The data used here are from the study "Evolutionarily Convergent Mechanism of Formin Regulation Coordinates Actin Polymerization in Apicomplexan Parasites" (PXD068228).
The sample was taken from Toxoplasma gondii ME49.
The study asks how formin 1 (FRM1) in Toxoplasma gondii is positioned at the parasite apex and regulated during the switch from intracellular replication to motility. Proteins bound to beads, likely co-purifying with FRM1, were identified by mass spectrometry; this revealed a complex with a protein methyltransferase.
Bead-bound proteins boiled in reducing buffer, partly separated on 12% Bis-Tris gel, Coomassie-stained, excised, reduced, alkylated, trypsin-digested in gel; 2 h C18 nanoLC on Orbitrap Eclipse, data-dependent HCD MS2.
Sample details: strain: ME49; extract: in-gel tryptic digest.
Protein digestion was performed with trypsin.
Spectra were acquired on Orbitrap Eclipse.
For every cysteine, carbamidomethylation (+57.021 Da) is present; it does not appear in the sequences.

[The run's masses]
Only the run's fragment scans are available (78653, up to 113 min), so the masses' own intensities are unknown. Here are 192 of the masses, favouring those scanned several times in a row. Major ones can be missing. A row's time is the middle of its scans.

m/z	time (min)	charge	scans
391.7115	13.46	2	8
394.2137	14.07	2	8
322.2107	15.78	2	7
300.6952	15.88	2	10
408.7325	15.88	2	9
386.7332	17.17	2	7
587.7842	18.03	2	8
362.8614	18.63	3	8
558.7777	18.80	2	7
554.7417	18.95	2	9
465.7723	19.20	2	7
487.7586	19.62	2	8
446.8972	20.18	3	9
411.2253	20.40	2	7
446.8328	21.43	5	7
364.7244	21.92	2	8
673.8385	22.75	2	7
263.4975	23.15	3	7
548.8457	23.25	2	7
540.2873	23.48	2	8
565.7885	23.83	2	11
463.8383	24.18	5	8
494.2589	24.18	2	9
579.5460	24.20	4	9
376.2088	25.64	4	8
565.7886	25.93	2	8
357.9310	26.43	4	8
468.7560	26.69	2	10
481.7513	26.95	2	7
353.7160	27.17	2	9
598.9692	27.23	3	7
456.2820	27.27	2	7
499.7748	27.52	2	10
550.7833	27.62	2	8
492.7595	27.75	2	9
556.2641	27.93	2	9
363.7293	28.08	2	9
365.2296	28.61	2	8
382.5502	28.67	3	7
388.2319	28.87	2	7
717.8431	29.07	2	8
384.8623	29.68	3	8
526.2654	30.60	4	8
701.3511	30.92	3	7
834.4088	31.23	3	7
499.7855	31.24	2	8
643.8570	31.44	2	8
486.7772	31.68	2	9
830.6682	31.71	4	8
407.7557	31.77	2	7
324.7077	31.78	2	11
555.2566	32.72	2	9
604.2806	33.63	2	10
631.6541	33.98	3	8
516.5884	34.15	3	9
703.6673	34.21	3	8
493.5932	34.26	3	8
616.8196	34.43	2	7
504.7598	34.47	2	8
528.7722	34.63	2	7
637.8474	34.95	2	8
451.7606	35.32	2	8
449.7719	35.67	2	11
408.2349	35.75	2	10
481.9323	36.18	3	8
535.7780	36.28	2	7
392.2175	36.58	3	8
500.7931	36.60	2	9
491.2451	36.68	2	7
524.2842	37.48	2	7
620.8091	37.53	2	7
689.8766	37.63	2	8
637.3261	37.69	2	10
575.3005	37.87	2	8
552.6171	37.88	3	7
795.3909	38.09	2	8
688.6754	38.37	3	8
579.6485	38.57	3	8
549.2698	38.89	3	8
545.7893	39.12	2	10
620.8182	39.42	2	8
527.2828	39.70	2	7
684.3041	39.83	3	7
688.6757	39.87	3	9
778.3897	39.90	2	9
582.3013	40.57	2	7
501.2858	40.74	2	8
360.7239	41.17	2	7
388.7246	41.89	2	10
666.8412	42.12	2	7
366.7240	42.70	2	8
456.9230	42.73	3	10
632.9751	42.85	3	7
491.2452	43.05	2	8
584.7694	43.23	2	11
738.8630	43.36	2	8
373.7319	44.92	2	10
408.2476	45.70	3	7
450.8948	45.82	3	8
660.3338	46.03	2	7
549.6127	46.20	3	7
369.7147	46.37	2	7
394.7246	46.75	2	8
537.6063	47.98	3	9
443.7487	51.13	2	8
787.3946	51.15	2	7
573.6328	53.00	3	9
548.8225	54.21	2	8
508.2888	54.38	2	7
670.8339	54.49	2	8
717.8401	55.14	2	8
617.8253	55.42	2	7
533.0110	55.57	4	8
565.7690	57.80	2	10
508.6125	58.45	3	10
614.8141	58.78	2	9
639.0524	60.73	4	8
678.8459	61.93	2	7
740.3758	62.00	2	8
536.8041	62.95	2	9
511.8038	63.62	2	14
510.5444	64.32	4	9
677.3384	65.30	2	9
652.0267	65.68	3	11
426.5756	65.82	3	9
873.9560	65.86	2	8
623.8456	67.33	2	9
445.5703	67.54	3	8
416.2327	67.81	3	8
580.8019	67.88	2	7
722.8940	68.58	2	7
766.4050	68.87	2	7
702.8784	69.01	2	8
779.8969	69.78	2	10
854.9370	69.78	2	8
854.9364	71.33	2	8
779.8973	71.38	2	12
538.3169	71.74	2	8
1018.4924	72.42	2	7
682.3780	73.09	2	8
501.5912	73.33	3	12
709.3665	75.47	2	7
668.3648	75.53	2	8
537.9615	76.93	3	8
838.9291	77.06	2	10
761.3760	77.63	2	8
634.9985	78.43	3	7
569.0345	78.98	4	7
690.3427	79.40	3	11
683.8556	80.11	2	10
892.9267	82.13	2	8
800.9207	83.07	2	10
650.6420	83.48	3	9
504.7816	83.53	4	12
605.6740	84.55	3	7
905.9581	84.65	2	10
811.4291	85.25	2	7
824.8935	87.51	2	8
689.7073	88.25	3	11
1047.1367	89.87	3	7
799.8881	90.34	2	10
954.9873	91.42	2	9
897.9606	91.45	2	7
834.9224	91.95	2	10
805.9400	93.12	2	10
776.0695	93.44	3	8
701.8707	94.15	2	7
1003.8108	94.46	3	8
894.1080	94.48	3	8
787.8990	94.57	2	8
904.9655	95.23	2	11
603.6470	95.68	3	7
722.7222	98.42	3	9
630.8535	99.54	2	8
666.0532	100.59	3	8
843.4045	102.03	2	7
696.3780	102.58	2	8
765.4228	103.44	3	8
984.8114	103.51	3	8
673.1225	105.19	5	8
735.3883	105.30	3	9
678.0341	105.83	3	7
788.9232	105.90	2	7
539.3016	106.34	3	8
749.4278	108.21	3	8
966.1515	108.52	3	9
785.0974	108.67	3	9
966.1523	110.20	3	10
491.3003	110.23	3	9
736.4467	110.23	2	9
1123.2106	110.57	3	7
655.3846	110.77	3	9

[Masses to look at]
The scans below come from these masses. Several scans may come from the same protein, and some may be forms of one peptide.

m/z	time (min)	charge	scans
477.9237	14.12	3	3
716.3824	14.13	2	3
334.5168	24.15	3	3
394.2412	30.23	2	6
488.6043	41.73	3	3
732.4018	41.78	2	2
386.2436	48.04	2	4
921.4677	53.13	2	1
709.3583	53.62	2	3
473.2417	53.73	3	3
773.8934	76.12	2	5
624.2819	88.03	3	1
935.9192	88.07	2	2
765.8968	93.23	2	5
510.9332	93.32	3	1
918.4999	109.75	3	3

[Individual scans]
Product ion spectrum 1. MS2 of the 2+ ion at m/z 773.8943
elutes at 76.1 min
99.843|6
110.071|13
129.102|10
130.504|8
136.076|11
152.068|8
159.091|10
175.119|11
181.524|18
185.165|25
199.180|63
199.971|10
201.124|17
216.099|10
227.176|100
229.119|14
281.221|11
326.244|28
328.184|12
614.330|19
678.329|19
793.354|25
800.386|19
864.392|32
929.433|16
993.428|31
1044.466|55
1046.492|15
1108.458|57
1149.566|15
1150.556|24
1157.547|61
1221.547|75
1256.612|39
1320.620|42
Matches:
- LLVLDEADEM(+15.99)LNR - 99%
Protein: RNA helicase (TGME49_256770, A0A125YSV6)
Peak annotations:
y1+ 175.12
a2+ 199.18
LD-CO internal 201.12
b2+ 227.18
LD internal 229.12
b3+ 326.24
y5-CH4SO+ 614.33
y5+ 678.33
y6+ 793.35
y7+ 864.39
y8-CH4SO+ 929.43
y8+ 993.43
y9-CH4SO+ 1044.47
y9+ 1108.46
y10-CH4SO+ 1157.55
y10+ 1221.55
y11-CH4SO+ 1256.61
y11+ 1320.62

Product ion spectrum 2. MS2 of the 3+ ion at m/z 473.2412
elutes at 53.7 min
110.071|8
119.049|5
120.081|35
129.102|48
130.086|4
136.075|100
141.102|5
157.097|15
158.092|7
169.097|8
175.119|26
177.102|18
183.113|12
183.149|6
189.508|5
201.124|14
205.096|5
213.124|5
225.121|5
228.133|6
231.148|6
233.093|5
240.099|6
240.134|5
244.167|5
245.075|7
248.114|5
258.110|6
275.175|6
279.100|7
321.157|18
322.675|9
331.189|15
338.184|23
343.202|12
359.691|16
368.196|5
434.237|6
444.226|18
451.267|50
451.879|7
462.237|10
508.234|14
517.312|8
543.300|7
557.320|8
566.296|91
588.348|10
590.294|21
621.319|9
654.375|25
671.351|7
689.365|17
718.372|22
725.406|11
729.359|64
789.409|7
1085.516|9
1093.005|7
Matches:
- GFKEQVYDIYR - 99%
Protein: RNA helicase (TGME49_256770, A0A125YSV6)
Peak annotations:
imm F 120.08
imm Y 136.08
y1-NH3+ 158.09
y1+ 175.12
a2+ 177.10
b2+ 205.10
QV internal 228.13
EQ-H2O internal 240.10
EQ internal 258.11
YD internal 279.10
y2-NH3+ 321.16
y2+ 338.18
y3-NH3+ 434.24
b4-H2O+ 444.23
y3+ 451.27
b4+ 462.24
y4+ 566.30
b5+ 590.29
b6-H2O+ 671.35
b6+ 689.37
y5+ 729.36
y8+ 1085.52

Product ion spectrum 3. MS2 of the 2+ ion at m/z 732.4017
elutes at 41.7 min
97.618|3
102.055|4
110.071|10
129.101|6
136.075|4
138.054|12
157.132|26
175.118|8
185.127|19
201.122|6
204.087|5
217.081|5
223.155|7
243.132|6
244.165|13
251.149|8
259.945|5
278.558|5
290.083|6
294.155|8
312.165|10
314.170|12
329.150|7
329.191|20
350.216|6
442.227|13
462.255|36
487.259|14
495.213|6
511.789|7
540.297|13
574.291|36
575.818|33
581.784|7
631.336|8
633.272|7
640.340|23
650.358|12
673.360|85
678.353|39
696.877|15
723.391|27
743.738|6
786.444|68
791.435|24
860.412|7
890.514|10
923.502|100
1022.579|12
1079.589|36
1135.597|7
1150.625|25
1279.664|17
Matches:
- ALEAGVHIVSGTPGR - 99%
Protein: RNA helicase (TGME49_256770, A0A125YSV6)
Peak annotations:
imm E 102.06
imm H 110.07
a2+ 157.13
y1+ 175.12
b2+ 185.13
HI-CO internal 223.16
LE internal 243.13
HI internal 251.15
GVH internal 294.16
y3-NH3+ 312.17
b3+ 314.17
y3+ 329.19
VHI internal 350.22
b5+ 442.23
y9++ 462.26
y5+ 487.26
y10++ 511.79
y11++ 540.30
y6+ 574.29
y12++ 575.82
y13-H2O++ 631.34
y13++ 640.34
a7+ 650.36
y7+ 673.36
b7+ 678.35
y14++ 696.88
precursor-H2O++ 723.39
y8+ 786.44
b8+ 791.44
b9+ 890.51
y9+ 923.50
y10+ 1022.58
y11+ 1079.59
b12+ 1135.60
y12+ 1150.63
y13+ 1279.66

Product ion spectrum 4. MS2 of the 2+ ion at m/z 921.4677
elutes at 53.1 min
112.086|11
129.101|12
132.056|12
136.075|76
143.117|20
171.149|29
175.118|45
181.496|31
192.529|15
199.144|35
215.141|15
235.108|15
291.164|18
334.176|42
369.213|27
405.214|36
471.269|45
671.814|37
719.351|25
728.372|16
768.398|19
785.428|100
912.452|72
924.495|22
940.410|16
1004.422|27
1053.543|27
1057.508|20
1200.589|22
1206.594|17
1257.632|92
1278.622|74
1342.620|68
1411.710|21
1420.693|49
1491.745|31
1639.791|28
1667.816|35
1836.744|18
Matches:
- GIYAYGFERPSAVQQR - 90%
Protein: RNA helicase (TGME49_256770, A0A125YSV6)
Peak annotations:
imm R-NH3 112.09
imm Y 136.08
a2+ 143.12
y1+ 175.12
YA internal 235.11
b3+ 334.18
b4+ 405.21
y8++ 471.27
y7-NH3+ 768.40
y7+ 785.43
precursor-H2O++ 912.45
y8-NH3+ 924.50
y9-NH3+ 1053.54
b9+ 1057.51
y11-NH3+ 1257.63
b13+ 1411.71
y12-NH3+ 1420.69
y13-NH3+ 1491.75
b15+ 1667.82

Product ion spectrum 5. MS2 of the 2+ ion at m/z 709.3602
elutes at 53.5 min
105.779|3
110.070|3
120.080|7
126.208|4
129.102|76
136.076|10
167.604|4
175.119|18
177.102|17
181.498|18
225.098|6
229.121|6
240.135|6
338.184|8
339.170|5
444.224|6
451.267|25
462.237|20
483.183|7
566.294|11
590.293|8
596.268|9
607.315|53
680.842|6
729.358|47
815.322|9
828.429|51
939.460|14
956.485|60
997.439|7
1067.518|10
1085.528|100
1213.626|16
Same neutral mass as scan 2, in a different charge state and at about the same time. The peaks in common include that scan's b4+, b5+, y1+, y2+, y3+, y4+, y5+ and y8+.
Matches:
- GFKEQVYDIYR - 99%
Protein: RNA helicase (TGME49_256770, A0A125YSV6)
Peak annotations:
imm F 120.08
imm Y 136.08
y1+ 175.12
a2+ 177.10
y2+ 338.18
b4-H2O+ 444.22
y3+ 451.27
b4+ 462.24
y4+ 566.29
b5+ 590.29
y9++ 607.32
y5+ 729.36
y6+ 828.43
y7-NH3+ 939.46
y7+ 956.49
y8-H2O+ 1067.52
y8+ 1085.53
y9+ 1213.63

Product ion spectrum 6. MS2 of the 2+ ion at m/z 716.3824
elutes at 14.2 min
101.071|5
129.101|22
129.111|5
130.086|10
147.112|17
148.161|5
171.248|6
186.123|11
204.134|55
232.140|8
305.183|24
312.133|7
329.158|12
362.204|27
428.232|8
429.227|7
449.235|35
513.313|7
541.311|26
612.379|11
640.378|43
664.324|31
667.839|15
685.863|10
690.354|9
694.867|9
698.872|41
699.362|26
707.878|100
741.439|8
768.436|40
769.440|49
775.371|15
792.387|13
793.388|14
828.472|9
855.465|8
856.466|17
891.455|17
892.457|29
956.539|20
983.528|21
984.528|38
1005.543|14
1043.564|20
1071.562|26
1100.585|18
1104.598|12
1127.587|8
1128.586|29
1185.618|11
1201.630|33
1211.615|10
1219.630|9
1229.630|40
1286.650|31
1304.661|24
Matches:
- GRDVIVQSQSGTGK - 99%
Protein: RNA helicase (TGME49_256770, A0A125YSV6)
Peak annotations:
imm Q 101.07
y1-H2O+ 129.10
y1-NH3+ 130.09
y1+ 147.11
y2-H2O+ 186.12
y2+ 204.13
y3+ 305.18
b3-NH3+ 312.13
b3+ 329.16
y4+ 362.20
y5+ 449.24
a5+ 513.31
b5+ 541.31
b6+ 640.38
y7+ 664.32
b7+ 768.44
y8+ 792.39
y8+ iso1 793.39
b8+ 855.47
y9+ 891.46
b9+ 983.53
b11+ 1127.59
b12-NH3+ 1211.62

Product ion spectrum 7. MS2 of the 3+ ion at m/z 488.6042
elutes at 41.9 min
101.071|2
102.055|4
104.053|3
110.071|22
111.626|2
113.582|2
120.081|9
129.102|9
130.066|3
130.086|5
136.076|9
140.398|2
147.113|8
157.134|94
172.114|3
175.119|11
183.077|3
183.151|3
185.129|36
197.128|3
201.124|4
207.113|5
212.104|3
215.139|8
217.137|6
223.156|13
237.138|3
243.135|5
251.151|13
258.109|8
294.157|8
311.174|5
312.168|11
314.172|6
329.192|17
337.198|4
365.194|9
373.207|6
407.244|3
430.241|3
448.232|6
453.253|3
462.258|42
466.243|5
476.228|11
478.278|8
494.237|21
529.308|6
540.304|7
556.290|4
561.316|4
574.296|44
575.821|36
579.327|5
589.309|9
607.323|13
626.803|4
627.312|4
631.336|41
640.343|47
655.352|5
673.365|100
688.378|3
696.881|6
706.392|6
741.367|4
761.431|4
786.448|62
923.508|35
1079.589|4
The same neutral mass as scan 3, at another charge and at about the same time. The peaks in common include that scan's y8+, y9+, y9++, y11+, y11++, y12++, y13++ and y14++.
Matches:
- ALEAGVHIVSGTPGR - 99%
Protein: RNA helicase (TGME49_256770, A0A125YSV6)
Peak annotations:
imm E 102.06
imm H 110.07
a2+ 157.13
y1+ 175.12
b2+ 185.13
y4-NH3++ 207.11
LE-CO internal 215.14
HI-CO internal 223.16
LE internal 243.14
HI internal 251.15
EAG internal 258.11
GVH internal 294.16
y3-NH3+ 312.17
b3+ 314.17
y3+ 329.19
AGVH internal 365.19
GVHI internal 407.24
y4+ 430.24
y9-H2O++ 453.25
y9++ 462.26
y11++ 540.30
y6-H2O+ 556.29
y6+ 574.30
y12++ 575.82
y13-H2O++ 631.34
y13++ 640.34
y7-H2O+ 655.35
y7+ 673.37
y14-NH3++ 688.38
y14++ 696.88
y8+ 786.45
y9+ 923.51
y11+ 1079.59

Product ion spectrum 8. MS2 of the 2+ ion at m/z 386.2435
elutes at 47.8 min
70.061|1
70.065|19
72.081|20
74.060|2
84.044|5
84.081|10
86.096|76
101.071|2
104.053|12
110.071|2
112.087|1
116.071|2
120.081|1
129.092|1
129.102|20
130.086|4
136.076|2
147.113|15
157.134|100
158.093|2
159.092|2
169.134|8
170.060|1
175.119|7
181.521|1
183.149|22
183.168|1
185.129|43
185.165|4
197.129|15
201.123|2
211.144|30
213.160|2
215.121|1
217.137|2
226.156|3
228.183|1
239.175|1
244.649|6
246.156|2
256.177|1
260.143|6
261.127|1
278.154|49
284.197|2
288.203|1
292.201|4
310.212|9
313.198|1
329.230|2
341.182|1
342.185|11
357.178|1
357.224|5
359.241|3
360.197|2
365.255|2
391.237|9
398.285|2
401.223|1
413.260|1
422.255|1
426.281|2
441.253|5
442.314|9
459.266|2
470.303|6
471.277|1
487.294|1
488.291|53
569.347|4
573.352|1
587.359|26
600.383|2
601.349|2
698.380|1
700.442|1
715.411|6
Matches:
- AIVPIMK - 99%
Protein: RNA helicase (TGME49_256770, A0A125YSV6)
Peak annotations:
imm P 70.07
imm V 72.08
imm K-NH3 84.08
imm L/I 86.10
imm M 104.05
y1-H2O+ 129.10
y1-NH3+ 130.09
y1+ 147.11
a2+ 157.13
VP-CO internal 169.13
PI-CO internal 183.15
b2+ 185.13
IV-CO internal 185.17
VP internal 197.13
PI internal 211.14
IV internal 213.16
y4++ 244.65
y2-H2O+ 260.14
y2-NH3+ 261.13
y2+ 278.15
b3+ 284.20
IVP internal 310.21
PIM internal 342.19
y3+ 391.24
VPIM internal 441.25
y4+ 488.29
y5+ 587.36
y6+ 700.44
Another precursor seems to contribute: RVTIMPKDIQLAR (4+, m/z 385.98): y1+ 175.12, y2+ 246.16, b2+ 256.18, b3+ 357.22, y3+ 359.24, y5+ 600.38, b5+ 601.35, y6+ 715.41

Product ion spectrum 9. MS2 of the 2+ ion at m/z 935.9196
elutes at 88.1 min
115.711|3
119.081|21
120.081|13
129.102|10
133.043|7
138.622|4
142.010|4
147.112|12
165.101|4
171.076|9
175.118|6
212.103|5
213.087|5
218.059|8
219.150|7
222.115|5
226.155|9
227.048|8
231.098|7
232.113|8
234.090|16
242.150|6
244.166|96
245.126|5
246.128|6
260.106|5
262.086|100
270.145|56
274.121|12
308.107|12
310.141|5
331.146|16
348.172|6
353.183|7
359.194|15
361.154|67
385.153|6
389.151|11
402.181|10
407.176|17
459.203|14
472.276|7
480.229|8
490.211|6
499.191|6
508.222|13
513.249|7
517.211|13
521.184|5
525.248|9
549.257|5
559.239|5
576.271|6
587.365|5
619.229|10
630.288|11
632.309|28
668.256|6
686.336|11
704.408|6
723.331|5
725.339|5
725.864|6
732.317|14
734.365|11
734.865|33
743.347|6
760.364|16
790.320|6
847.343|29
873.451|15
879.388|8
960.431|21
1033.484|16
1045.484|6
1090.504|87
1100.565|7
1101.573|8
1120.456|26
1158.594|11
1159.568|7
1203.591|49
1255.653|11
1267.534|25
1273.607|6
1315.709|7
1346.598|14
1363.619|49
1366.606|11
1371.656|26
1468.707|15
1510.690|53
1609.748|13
Matches:
- TCVFCLGCLQCIDPK - 99%
Protein: RNA helicase (TGME49_256770, A0A125YSV6)
Peak annotations:
imm F 120.08
y1-H2O+ 129.10
imm C(cam) 133.04
y1+ 147.11
DP internal 213.09
GC internal 218.06
y2-H2O+ 226.16
CV-CO internal 232.11
a2+ 234.09
LQ internal 242.15
y2+ 244.17
CL-CO internal 246.13
CV internal 260.11
b2+ 262.09
CL internal 274.12
FC internal 308.11
CLG internal 331.15
y3+ 359.19
b3+ 361.15
CID internal 389.15
CLQ internal 402.18
CVF internal 407.18
GCLQ internal 459.20
y4+ 472.28
a4+ 480.23
b4-H2O+ 490.21
b4+ 508.22
QCID internal 517.21
y5+ 632.31
b5+ 668.26
y6-NH3+ 743.35
y6+ 760.36
y7+ 873.45
y8+ 1033.48
y9+ 1090.50
y10+ 1203.59
y11-NH3+ 1346.60
y11+ 1363.62
y12+ 1510.69
y13+ 1609.75

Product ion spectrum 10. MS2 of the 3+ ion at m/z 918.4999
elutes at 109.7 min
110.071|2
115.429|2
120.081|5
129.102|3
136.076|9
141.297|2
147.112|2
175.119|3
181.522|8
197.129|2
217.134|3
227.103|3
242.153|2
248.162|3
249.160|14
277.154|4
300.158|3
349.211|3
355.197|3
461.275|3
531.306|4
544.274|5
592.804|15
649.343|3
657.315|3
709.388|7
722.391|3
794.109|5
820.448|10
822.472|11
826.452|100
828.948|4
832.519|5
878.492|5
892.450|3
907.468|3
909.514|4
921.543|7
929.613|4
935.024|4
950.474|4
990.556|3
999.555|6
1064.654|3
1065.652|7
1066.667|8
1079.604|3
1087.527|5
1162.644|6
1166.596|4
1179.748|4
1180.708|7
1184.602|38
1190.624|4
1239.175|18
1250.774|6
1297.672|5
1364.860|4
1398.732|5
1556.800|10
Matches:
- YLPPSTQVVLVSATLPHEVLEMTTK - 90%
Protein: RNA helicase (TGME49_256770, A0A125YSV6)
Peak annotations:
imm H 110.07
y1-H2O+ 129.10
imm Y 136.08
y1+ 147.11
y2+ 248.16
a2+ 249.16
b2+ 277.15
y3+ 349.21
y9++ 544.27
y10++ 592.80
y11++ 649.34
y23+++ 826.45
y8+ 950.47
y9+ 1087.53
y10-H2O+ 1166.60
y10+ 1184.60
y22++ 1190.62
y23++ 1239.18
y11+ 1297.67
y12+ 1398.73
y14+ 1556.80

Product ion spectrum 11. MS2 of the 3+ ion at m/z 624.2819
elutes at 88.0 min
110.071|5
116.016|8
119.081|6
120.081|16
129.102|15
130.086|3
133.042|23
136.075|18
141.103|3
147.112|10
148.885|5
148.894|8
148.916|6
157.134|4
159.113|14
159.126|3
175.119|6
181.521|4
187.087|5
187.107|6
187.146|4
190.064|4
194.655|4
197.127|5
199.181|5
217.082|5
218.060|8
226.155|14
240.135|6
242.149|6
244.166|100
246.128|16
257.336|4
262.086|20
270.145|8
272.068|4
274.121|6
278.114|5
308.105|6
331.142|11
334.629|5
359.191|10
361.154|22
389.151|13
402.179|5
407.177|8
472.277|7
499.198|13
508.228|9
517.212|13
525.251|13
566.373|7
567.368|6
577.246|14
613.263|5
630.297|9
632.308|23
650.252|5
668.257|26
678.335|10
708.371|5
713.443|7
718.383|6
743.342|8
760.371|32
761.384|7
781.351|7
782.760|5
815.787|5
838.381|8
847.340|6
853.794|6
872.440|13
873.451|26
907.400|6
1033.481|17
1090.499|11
The same neutral mass as scan 9, at another charge and at about the same time. The peaks in common include that scan's y2+, y3+, y4+, y5+, y6+, y7+, y8+ and y9+.
Matches:
- TCVFCLGCLQCIDPK - 99%
Protein: RNA helicase (TGME49_256770, A0A125YSV6)
Peak annotations:
imm F 120.08
y1-H2O+ 129.10
y1-NH3+ 130.09
imm C(cam) 133.04
y1+ 147.11
GC-CO internal 190.06
GC internal 218.06
y2-H2O+ 226.16
LQ internal 242.15
y2+ 244.17
CL-CO internal 246.13
b2+ 262.09
CL internal 274.12
FC internal 308.11
CLG internal 331.14
y3+ 359.19
b3+ 361.15
CID internal 389.15
CLQ internal 402.18
CVF internal 407.18
y4+ 472.28
b4+ 508.23
y5+ 632.31
b5-H2O+ 650.25
b5+ 668.26
y6-NH3+ 743.34
y6+ 760.37
y7+ 873.45
y8+ 1033.48
y9+ 1090.50

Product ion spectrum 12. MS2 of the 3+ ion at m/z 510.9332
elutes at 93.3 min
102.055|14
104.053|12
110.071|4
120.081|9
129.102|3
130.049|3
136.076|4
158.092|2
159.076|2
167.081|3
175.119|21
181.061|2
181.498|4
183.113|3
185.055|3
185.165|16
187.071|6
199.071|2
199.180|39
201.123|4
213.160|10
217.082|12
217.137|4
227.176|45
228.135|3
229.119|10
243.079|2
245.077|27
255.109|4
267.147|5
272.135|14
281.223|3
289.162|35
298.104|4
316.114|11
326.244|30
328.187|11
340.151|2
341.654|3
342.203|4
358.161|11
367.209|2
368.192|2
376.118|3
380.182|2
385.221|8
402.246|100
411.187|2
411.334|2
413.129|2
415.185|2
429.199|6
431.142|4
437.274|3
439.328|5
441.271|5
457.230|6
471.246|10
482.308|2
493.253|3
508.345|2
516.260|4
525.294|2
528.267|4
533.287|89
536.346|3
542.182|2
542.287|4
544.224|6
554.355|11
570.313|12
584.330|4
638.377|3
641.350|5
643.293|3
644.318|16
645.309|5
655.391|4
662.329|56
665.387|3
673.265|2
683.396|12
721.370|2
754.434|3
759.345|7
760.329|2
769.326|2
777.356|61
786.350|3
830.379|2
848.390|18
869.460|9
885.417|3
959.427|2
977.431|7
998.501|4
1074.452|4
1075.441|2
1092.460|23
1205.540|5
Compared with scan 1, this peptide measures about 16.00 Da lighter. The peaks in common include that scan's b2+, b3+ and y1+. Shifted by that mass: scan 1's y5+ to 662.33, y6+ to 777.36, y7+ to 848.39, y8+ to 977.43, y9+ to 1092.46.
Matches:
- LLVLDEADEMLNR - 99%
Protein: RNA helicase (TGME49_256770, A0A125YSV6)
Peak annotations:
imm E 102.06
imm M 104.05
y1-NH3+ 158.09
AD-CO internal 159.08
y1+ 175.12
LV-CO internal 185.17
AD internal 187.07
a2+ 199.18
LD-CO internal 201.12
LV internal 213.16
DE-CO internal 217.08
b2+ 227.18
LN internal 228.14
LD internal 229.12
DE internal 245.08
y4++ 267.15
y2-NH3+ 272.14
y2+ 289.16
DEA-H2O internal 298.10
DEA internal 316.11
b3+ 326.24
VLD internal 328.19
LDE-H2O internal 340.15
LDE internal 358.16
DEM internal 376.12
y3-NH3+ 385.22
y3+ 402.25
a4+ 411.33
LDEA internal 429.20
DEAD internal 431.14
b4+ 439.33
LVLD internal 441.27
VLDE internal 457.23
y4-NH3+ 516.26
y4+ 533.29
b5-H2O+ 536.35
b5+ 554.36
y5-H2O+ 644.32
y5-NH3+ 645.31
y5+ 662.33
b6-H2O+ 665.39
b6+ 683.40
b7+ 754.43
y6-H2O+ 759.35
y6-NH3+ 760.33
y6+ 777.36
y7-H2O+ 830.38
y7+ 848.39
b8+ 869.46
y8-H2O+ 959.43
y8+ 977.43
b9+ 998.50
y9-H2O+ 1074.45
y9-NH3+ 1075.44
y9+ 1092.46
y10+ 1205.54

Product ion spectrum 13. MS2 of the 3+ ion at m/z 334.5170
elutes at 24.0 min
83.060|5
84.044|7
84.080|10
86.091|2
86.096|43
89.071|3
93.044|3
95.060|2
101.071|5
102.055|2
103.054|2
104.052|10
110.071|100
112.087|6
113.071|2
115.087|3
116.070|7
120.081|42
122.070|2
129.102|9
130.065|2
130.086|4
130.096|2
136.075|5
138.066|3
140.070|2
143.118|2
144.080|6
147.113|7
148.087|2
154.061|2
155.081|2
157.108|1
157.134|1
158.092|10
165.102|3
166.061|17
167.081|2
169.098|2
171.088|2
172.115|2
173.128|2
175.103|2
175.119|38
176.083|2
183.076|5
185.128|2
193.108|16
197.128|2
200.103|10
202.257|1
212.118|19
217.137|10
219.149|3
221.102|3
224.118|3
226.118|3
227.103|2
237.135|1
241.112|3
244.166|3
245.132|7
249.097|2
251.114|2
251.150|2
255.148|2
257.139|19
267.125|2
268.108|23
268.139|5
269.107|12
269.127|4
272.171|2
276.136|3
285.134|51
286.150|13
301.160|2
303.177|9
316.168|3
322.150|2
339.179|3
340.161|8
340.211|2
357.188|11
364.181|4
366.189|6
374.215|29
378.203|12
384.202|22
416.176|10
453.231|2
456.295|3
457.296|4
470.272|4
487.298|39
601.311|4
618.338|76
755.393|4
Matches:
- VFHMIAQR - 99%
Protein: RNA helicase (TGME49_256770, A0A125YSV6)
Peak annotations:
imm Q-NH3 84.04
imm L/I 86.10
imm Q 101.07
imm M 104.05
imm H 110.07
imm R-NH3 112.09
imm F 120.08
y1-H2O+ 157.11
IA-CO internal 157.13
y1-NH3+ 158.09
y1+ 175.12
IA internal 185.13
AQ internal 200.10
MI-CO internal 217.14
a2+ 219.15
HM-CO internal 241.11
MI internal 245.13
FH-CO internal 257.14
HM internal 269.11
FH internal 285.13
y2-NH3+ 286.15
y5-NH3++ 301.16
y2+ 303.18
MIA internal 316.17
y3-NH3+ 357.19
b3-H2O+ 366.19
y3+ 374.22
y6++ 378.20
b3+ 384.20
FHM internal 416.18
HMIA internal 453.23
y4-NH3+ 470.27
y4+ 487.30
y5-NH3+ 601.31
y5+ 618.34
y6+ 755.39

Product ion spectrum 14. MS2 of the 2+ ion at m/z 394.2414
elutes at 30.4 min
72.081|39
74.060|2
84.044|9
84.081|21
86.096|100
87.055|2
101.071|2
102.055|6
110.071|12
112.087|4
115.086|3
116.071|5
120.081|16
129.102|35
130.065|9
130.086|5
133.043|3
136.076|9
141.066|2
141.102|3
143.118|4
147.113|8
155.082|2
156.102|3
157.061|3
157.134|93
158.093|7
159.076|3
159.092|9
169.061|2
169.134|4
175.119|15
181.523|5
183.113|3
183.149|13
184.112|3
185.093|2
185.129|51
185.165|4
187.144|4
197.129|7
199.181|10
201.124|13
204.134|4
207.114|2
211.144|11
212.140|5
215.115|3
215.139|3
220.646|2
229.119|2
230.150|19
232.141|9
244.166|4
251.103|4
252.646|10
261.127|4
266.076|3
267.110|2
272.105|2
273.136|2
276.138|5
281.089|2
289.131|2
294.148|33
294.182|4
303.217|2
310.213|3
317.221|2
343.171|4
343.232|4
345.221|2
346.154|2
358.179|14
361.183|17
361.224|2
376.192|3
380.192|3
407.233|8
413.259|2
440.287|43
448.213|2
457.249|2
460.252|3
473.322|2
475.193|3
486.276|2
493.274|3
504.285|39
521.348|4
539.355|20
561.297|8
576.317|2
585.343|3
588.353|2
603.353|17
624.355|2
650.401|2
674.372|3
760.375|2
Compared with scan 8, the neutral mass is about 16.00 Da heavier. Shared peaks include that scan's b2+ and y1+. Moved by the same mass, divided by the ion's charge: scan 8's y2+ to 294.15, y3+ to 407.23, y4+ to 504.29, y4++ to 252.65, y5+ to 603.35.
Matches:
- AIVPIM(+15.99)K - 99%
Protein: RNA helicase (TGME49_256770, A0A125YSV6)
Peak annotations:
imm V 72.08
imm K-NH3 84.08
imm L/I 86.10
y1-H2O+ 129.10
y1-NH3+ 130.09
y1+ 147.11
a2+ 157.13
VP-CO internal 169.13
PI-CO internal 183.15
b2+ 185.13
VP internal 197.13
PI internal 211.14
y4-CH4SO++ 220.65
y2-CH4SO+ 230.15
y4++ 252.65
IM(+15.99) internal 261.13
y2-H2O+ 276.14
y2+ 294.15
IVP internal 310.21
y3-CH4SO+ 343.23
PIM(+15.99) internal 358.18
y3+ 407.23
y4-CH4SO+ 440.29
VPIM(+15.99) internal 457.25
y4-H2O+ 486.28
y4+ 504.29
y5-CH4SO+ 539.36
y5+ 603.35

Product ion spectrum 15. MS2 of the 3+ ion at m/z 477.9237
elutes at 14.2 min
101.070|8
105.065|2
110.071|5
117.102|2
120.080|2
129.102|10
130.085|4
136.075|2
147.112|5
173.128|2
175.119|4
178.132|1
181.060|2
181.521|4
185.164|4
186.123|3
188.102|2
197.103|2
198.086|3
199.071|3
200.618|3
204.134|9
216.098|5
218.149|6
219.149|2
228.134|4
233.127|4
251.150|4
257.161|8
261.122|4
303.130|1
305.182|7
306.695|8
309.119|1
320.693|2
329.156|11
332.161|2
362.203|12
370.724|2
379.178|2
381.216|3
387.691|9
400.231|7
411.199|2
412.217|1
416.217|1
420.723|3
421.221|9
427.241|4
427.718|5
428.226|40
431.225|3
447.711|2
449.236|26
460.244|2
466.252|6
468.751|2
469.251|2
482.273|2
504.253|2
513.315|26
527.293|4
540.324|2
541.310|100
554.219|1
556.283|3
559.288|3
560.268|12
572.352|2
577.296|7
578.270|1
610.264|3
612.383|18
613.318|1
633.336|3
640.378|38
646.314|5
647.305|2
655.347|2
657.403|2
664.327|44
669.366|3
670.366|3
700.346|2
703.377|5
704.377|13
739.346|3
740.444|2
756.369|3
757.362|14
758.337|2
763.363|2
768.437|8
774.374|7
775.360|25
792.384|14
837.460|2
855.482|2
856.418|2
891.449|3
Same neutral mass as scan 6, at another charge and at about the same time. Recurring here: scan 6's y1+, y2+, y3+, y4+, y5+, y7+, y8+ and y9+.
Matches:
- GRDVIVQSQSGTGK - 99%
Protein: RNA helicase (TGME49_256770, A0A125YSV6)
Peak annotations:
imm Q 101.07
y1-H2O+ 129.10
y1-NH3+ 130.09
y1+ 147.11
y2-H2O+ 186.12
QS-CO internal 188.10
b2-NH3+ 197.10
QS-H2O internal 198.09
y2+ 204.13
QS internal 216.10
VQ internal 228.13
SQS internal 303.13
y3+ 305.18
b6++ 320.69
b3+ 329.16
y4+ 362.20
y8-H2O++ 387.69
a4+ 400.23
b4-NH3+ 411.20
b4+ 428.23
y5-H2O+ 431.23
y5+ 449.24
a5+ 513.32
b5+ 541.31
y6-H2O+ 559.29
y6-NH3+ 560.27
y6+ 577.30
a6+ 612.38
b6+ 640.38
y7-H2O+ 646.31
y7-NH3+ 647.31
y7+ 664.33
a7+ 740.44
b7+ 768.44
y8-H2O+ 774.37
y8-NH3+ 775.36
y8+ 792.38
b8-H2O+ 837.46
y9+ 891.45

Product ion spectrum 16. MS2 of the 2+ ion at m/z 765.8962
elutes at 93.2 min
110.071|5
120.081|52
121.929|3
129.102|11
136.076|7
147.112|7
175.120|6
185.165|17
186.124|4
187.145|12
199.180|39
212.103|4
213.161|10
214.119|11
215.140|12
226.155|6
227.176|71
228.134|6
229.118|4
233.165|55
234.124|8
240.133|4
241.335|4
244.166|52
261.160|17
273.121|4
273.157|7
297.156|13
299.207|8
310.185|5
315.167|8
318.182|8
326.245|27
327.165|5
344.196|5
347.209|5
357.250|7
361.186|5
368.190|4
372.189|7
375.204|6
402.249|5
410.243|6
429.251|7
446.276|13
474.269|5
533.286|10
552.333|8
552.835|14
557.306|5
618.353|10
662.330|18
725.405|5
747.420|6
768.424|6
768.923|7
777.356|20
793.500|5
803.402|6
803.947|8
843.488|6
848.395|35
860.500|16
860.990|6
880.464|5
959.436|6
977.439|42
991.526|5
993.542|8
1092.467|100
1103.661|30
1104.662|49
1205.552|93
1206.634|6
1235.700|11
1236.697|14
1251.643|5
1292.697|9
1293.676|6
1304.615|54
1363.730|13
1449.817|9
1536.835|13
The same neutral mass as scan 12, in a different charge state and at about the same time. Shared peaks include scan 12's y3+, y4+, y5+, y6+, y7+, y8+, y9+ and y10+.
Matches:
- LLVLDEADEMLNR - 99%
Protein: RNA helicase (TGME49_256770, A0A125YSV6)
Peak annotations:
y1+ 175.12
LV-CO internal 185.17
a2+ 199.18
LV internal 213.16
b2+ 227.18
LN internal 228.13
LD internal 229.12
b3+ 326.25
y3+ 402.25
y4+ 533.29
y5+ 662.33
y6+ 777.36
y7+ 848.40
y8-H2O+ 959.44
y8+ 977.44
y9+ 1092.47
y10+ 1205.55
y11+ 1304.62
Another precursor seems to contribute: FLGGVTIASGGVMPNVHSVLLPK (3+, m/z 765.10): y1+ 147.11, y2+ 244.17, b2+ 261.16, b3+ 318.18, y3+ 357.25, b4+ 375.20, b5+ 474.27, y7+ 793.50, y10+ 1103.66

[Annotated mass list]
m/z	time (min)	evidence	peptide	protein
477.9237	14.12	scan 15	GRDVIVQSQSGTGK	RNA helicase (A0A125YSV6)
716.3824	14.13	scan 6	GRDVIVQSQSGTGK	RNA helicase (A0A125YSV6)
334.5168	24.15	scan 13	VFHMIAQR	RNA helicase (A0A125YSV6)
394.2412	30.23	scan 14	AIVPIM(+15.99)K	RNA helicase (A0A125YSV6)
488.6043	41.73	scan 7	ALEAGVHIVSGTPGR	RNA helicase (A0A125YSV6)
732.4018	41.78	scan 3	ALEAGVHIVSGTPGR	RNA helicase (A0A125YSV6)
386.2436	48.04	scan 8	AIVPIMK	RNA helicase (A0A125YSV6)
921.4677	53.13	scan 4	GIYAYGFERPSAVQQR	RNA helicase (A0A125YSV6)
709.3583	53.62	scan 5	GFKEQVYDIYR	RNA helicase (A0A125YSV6)
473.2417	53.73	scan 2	GFKEQVYDIYR	RNA helicase (A0A125YSV6)
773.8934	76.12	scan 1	LLVLDEADEM(+15.99)LNR	RNA helicase (A0A125YSV6)
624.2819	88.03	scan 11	TCVFCLGCLQCIDPK	RNA helicase (A0A125YSV6)
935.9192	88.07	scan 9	TCVFCLGCLQCIDPK	RNA helicase (A0A125YSV6)
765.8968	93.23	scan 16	LLVLDEADEMLNR	RNA helicase (A0A125YSV6)
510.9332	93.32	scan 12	LLVLDEADEMLNR	RNA helicase (A0A125YSV6)
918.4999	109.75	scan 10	YLPPSTQVVLVSATLPHEVLEMTTK	RNA helicase (A0A125YSV6)

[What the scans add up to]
- Scans 1, 2, 3, 4, 5, 6, 7, 8, 9, 10, 11, 12, 13, 14, 15 and 16: 9 peptides of RNA helicase (TGME49_256770, A0A125YSV6). These scans cover residues 36-87, 136-158 and 167-215 of its 395 residues.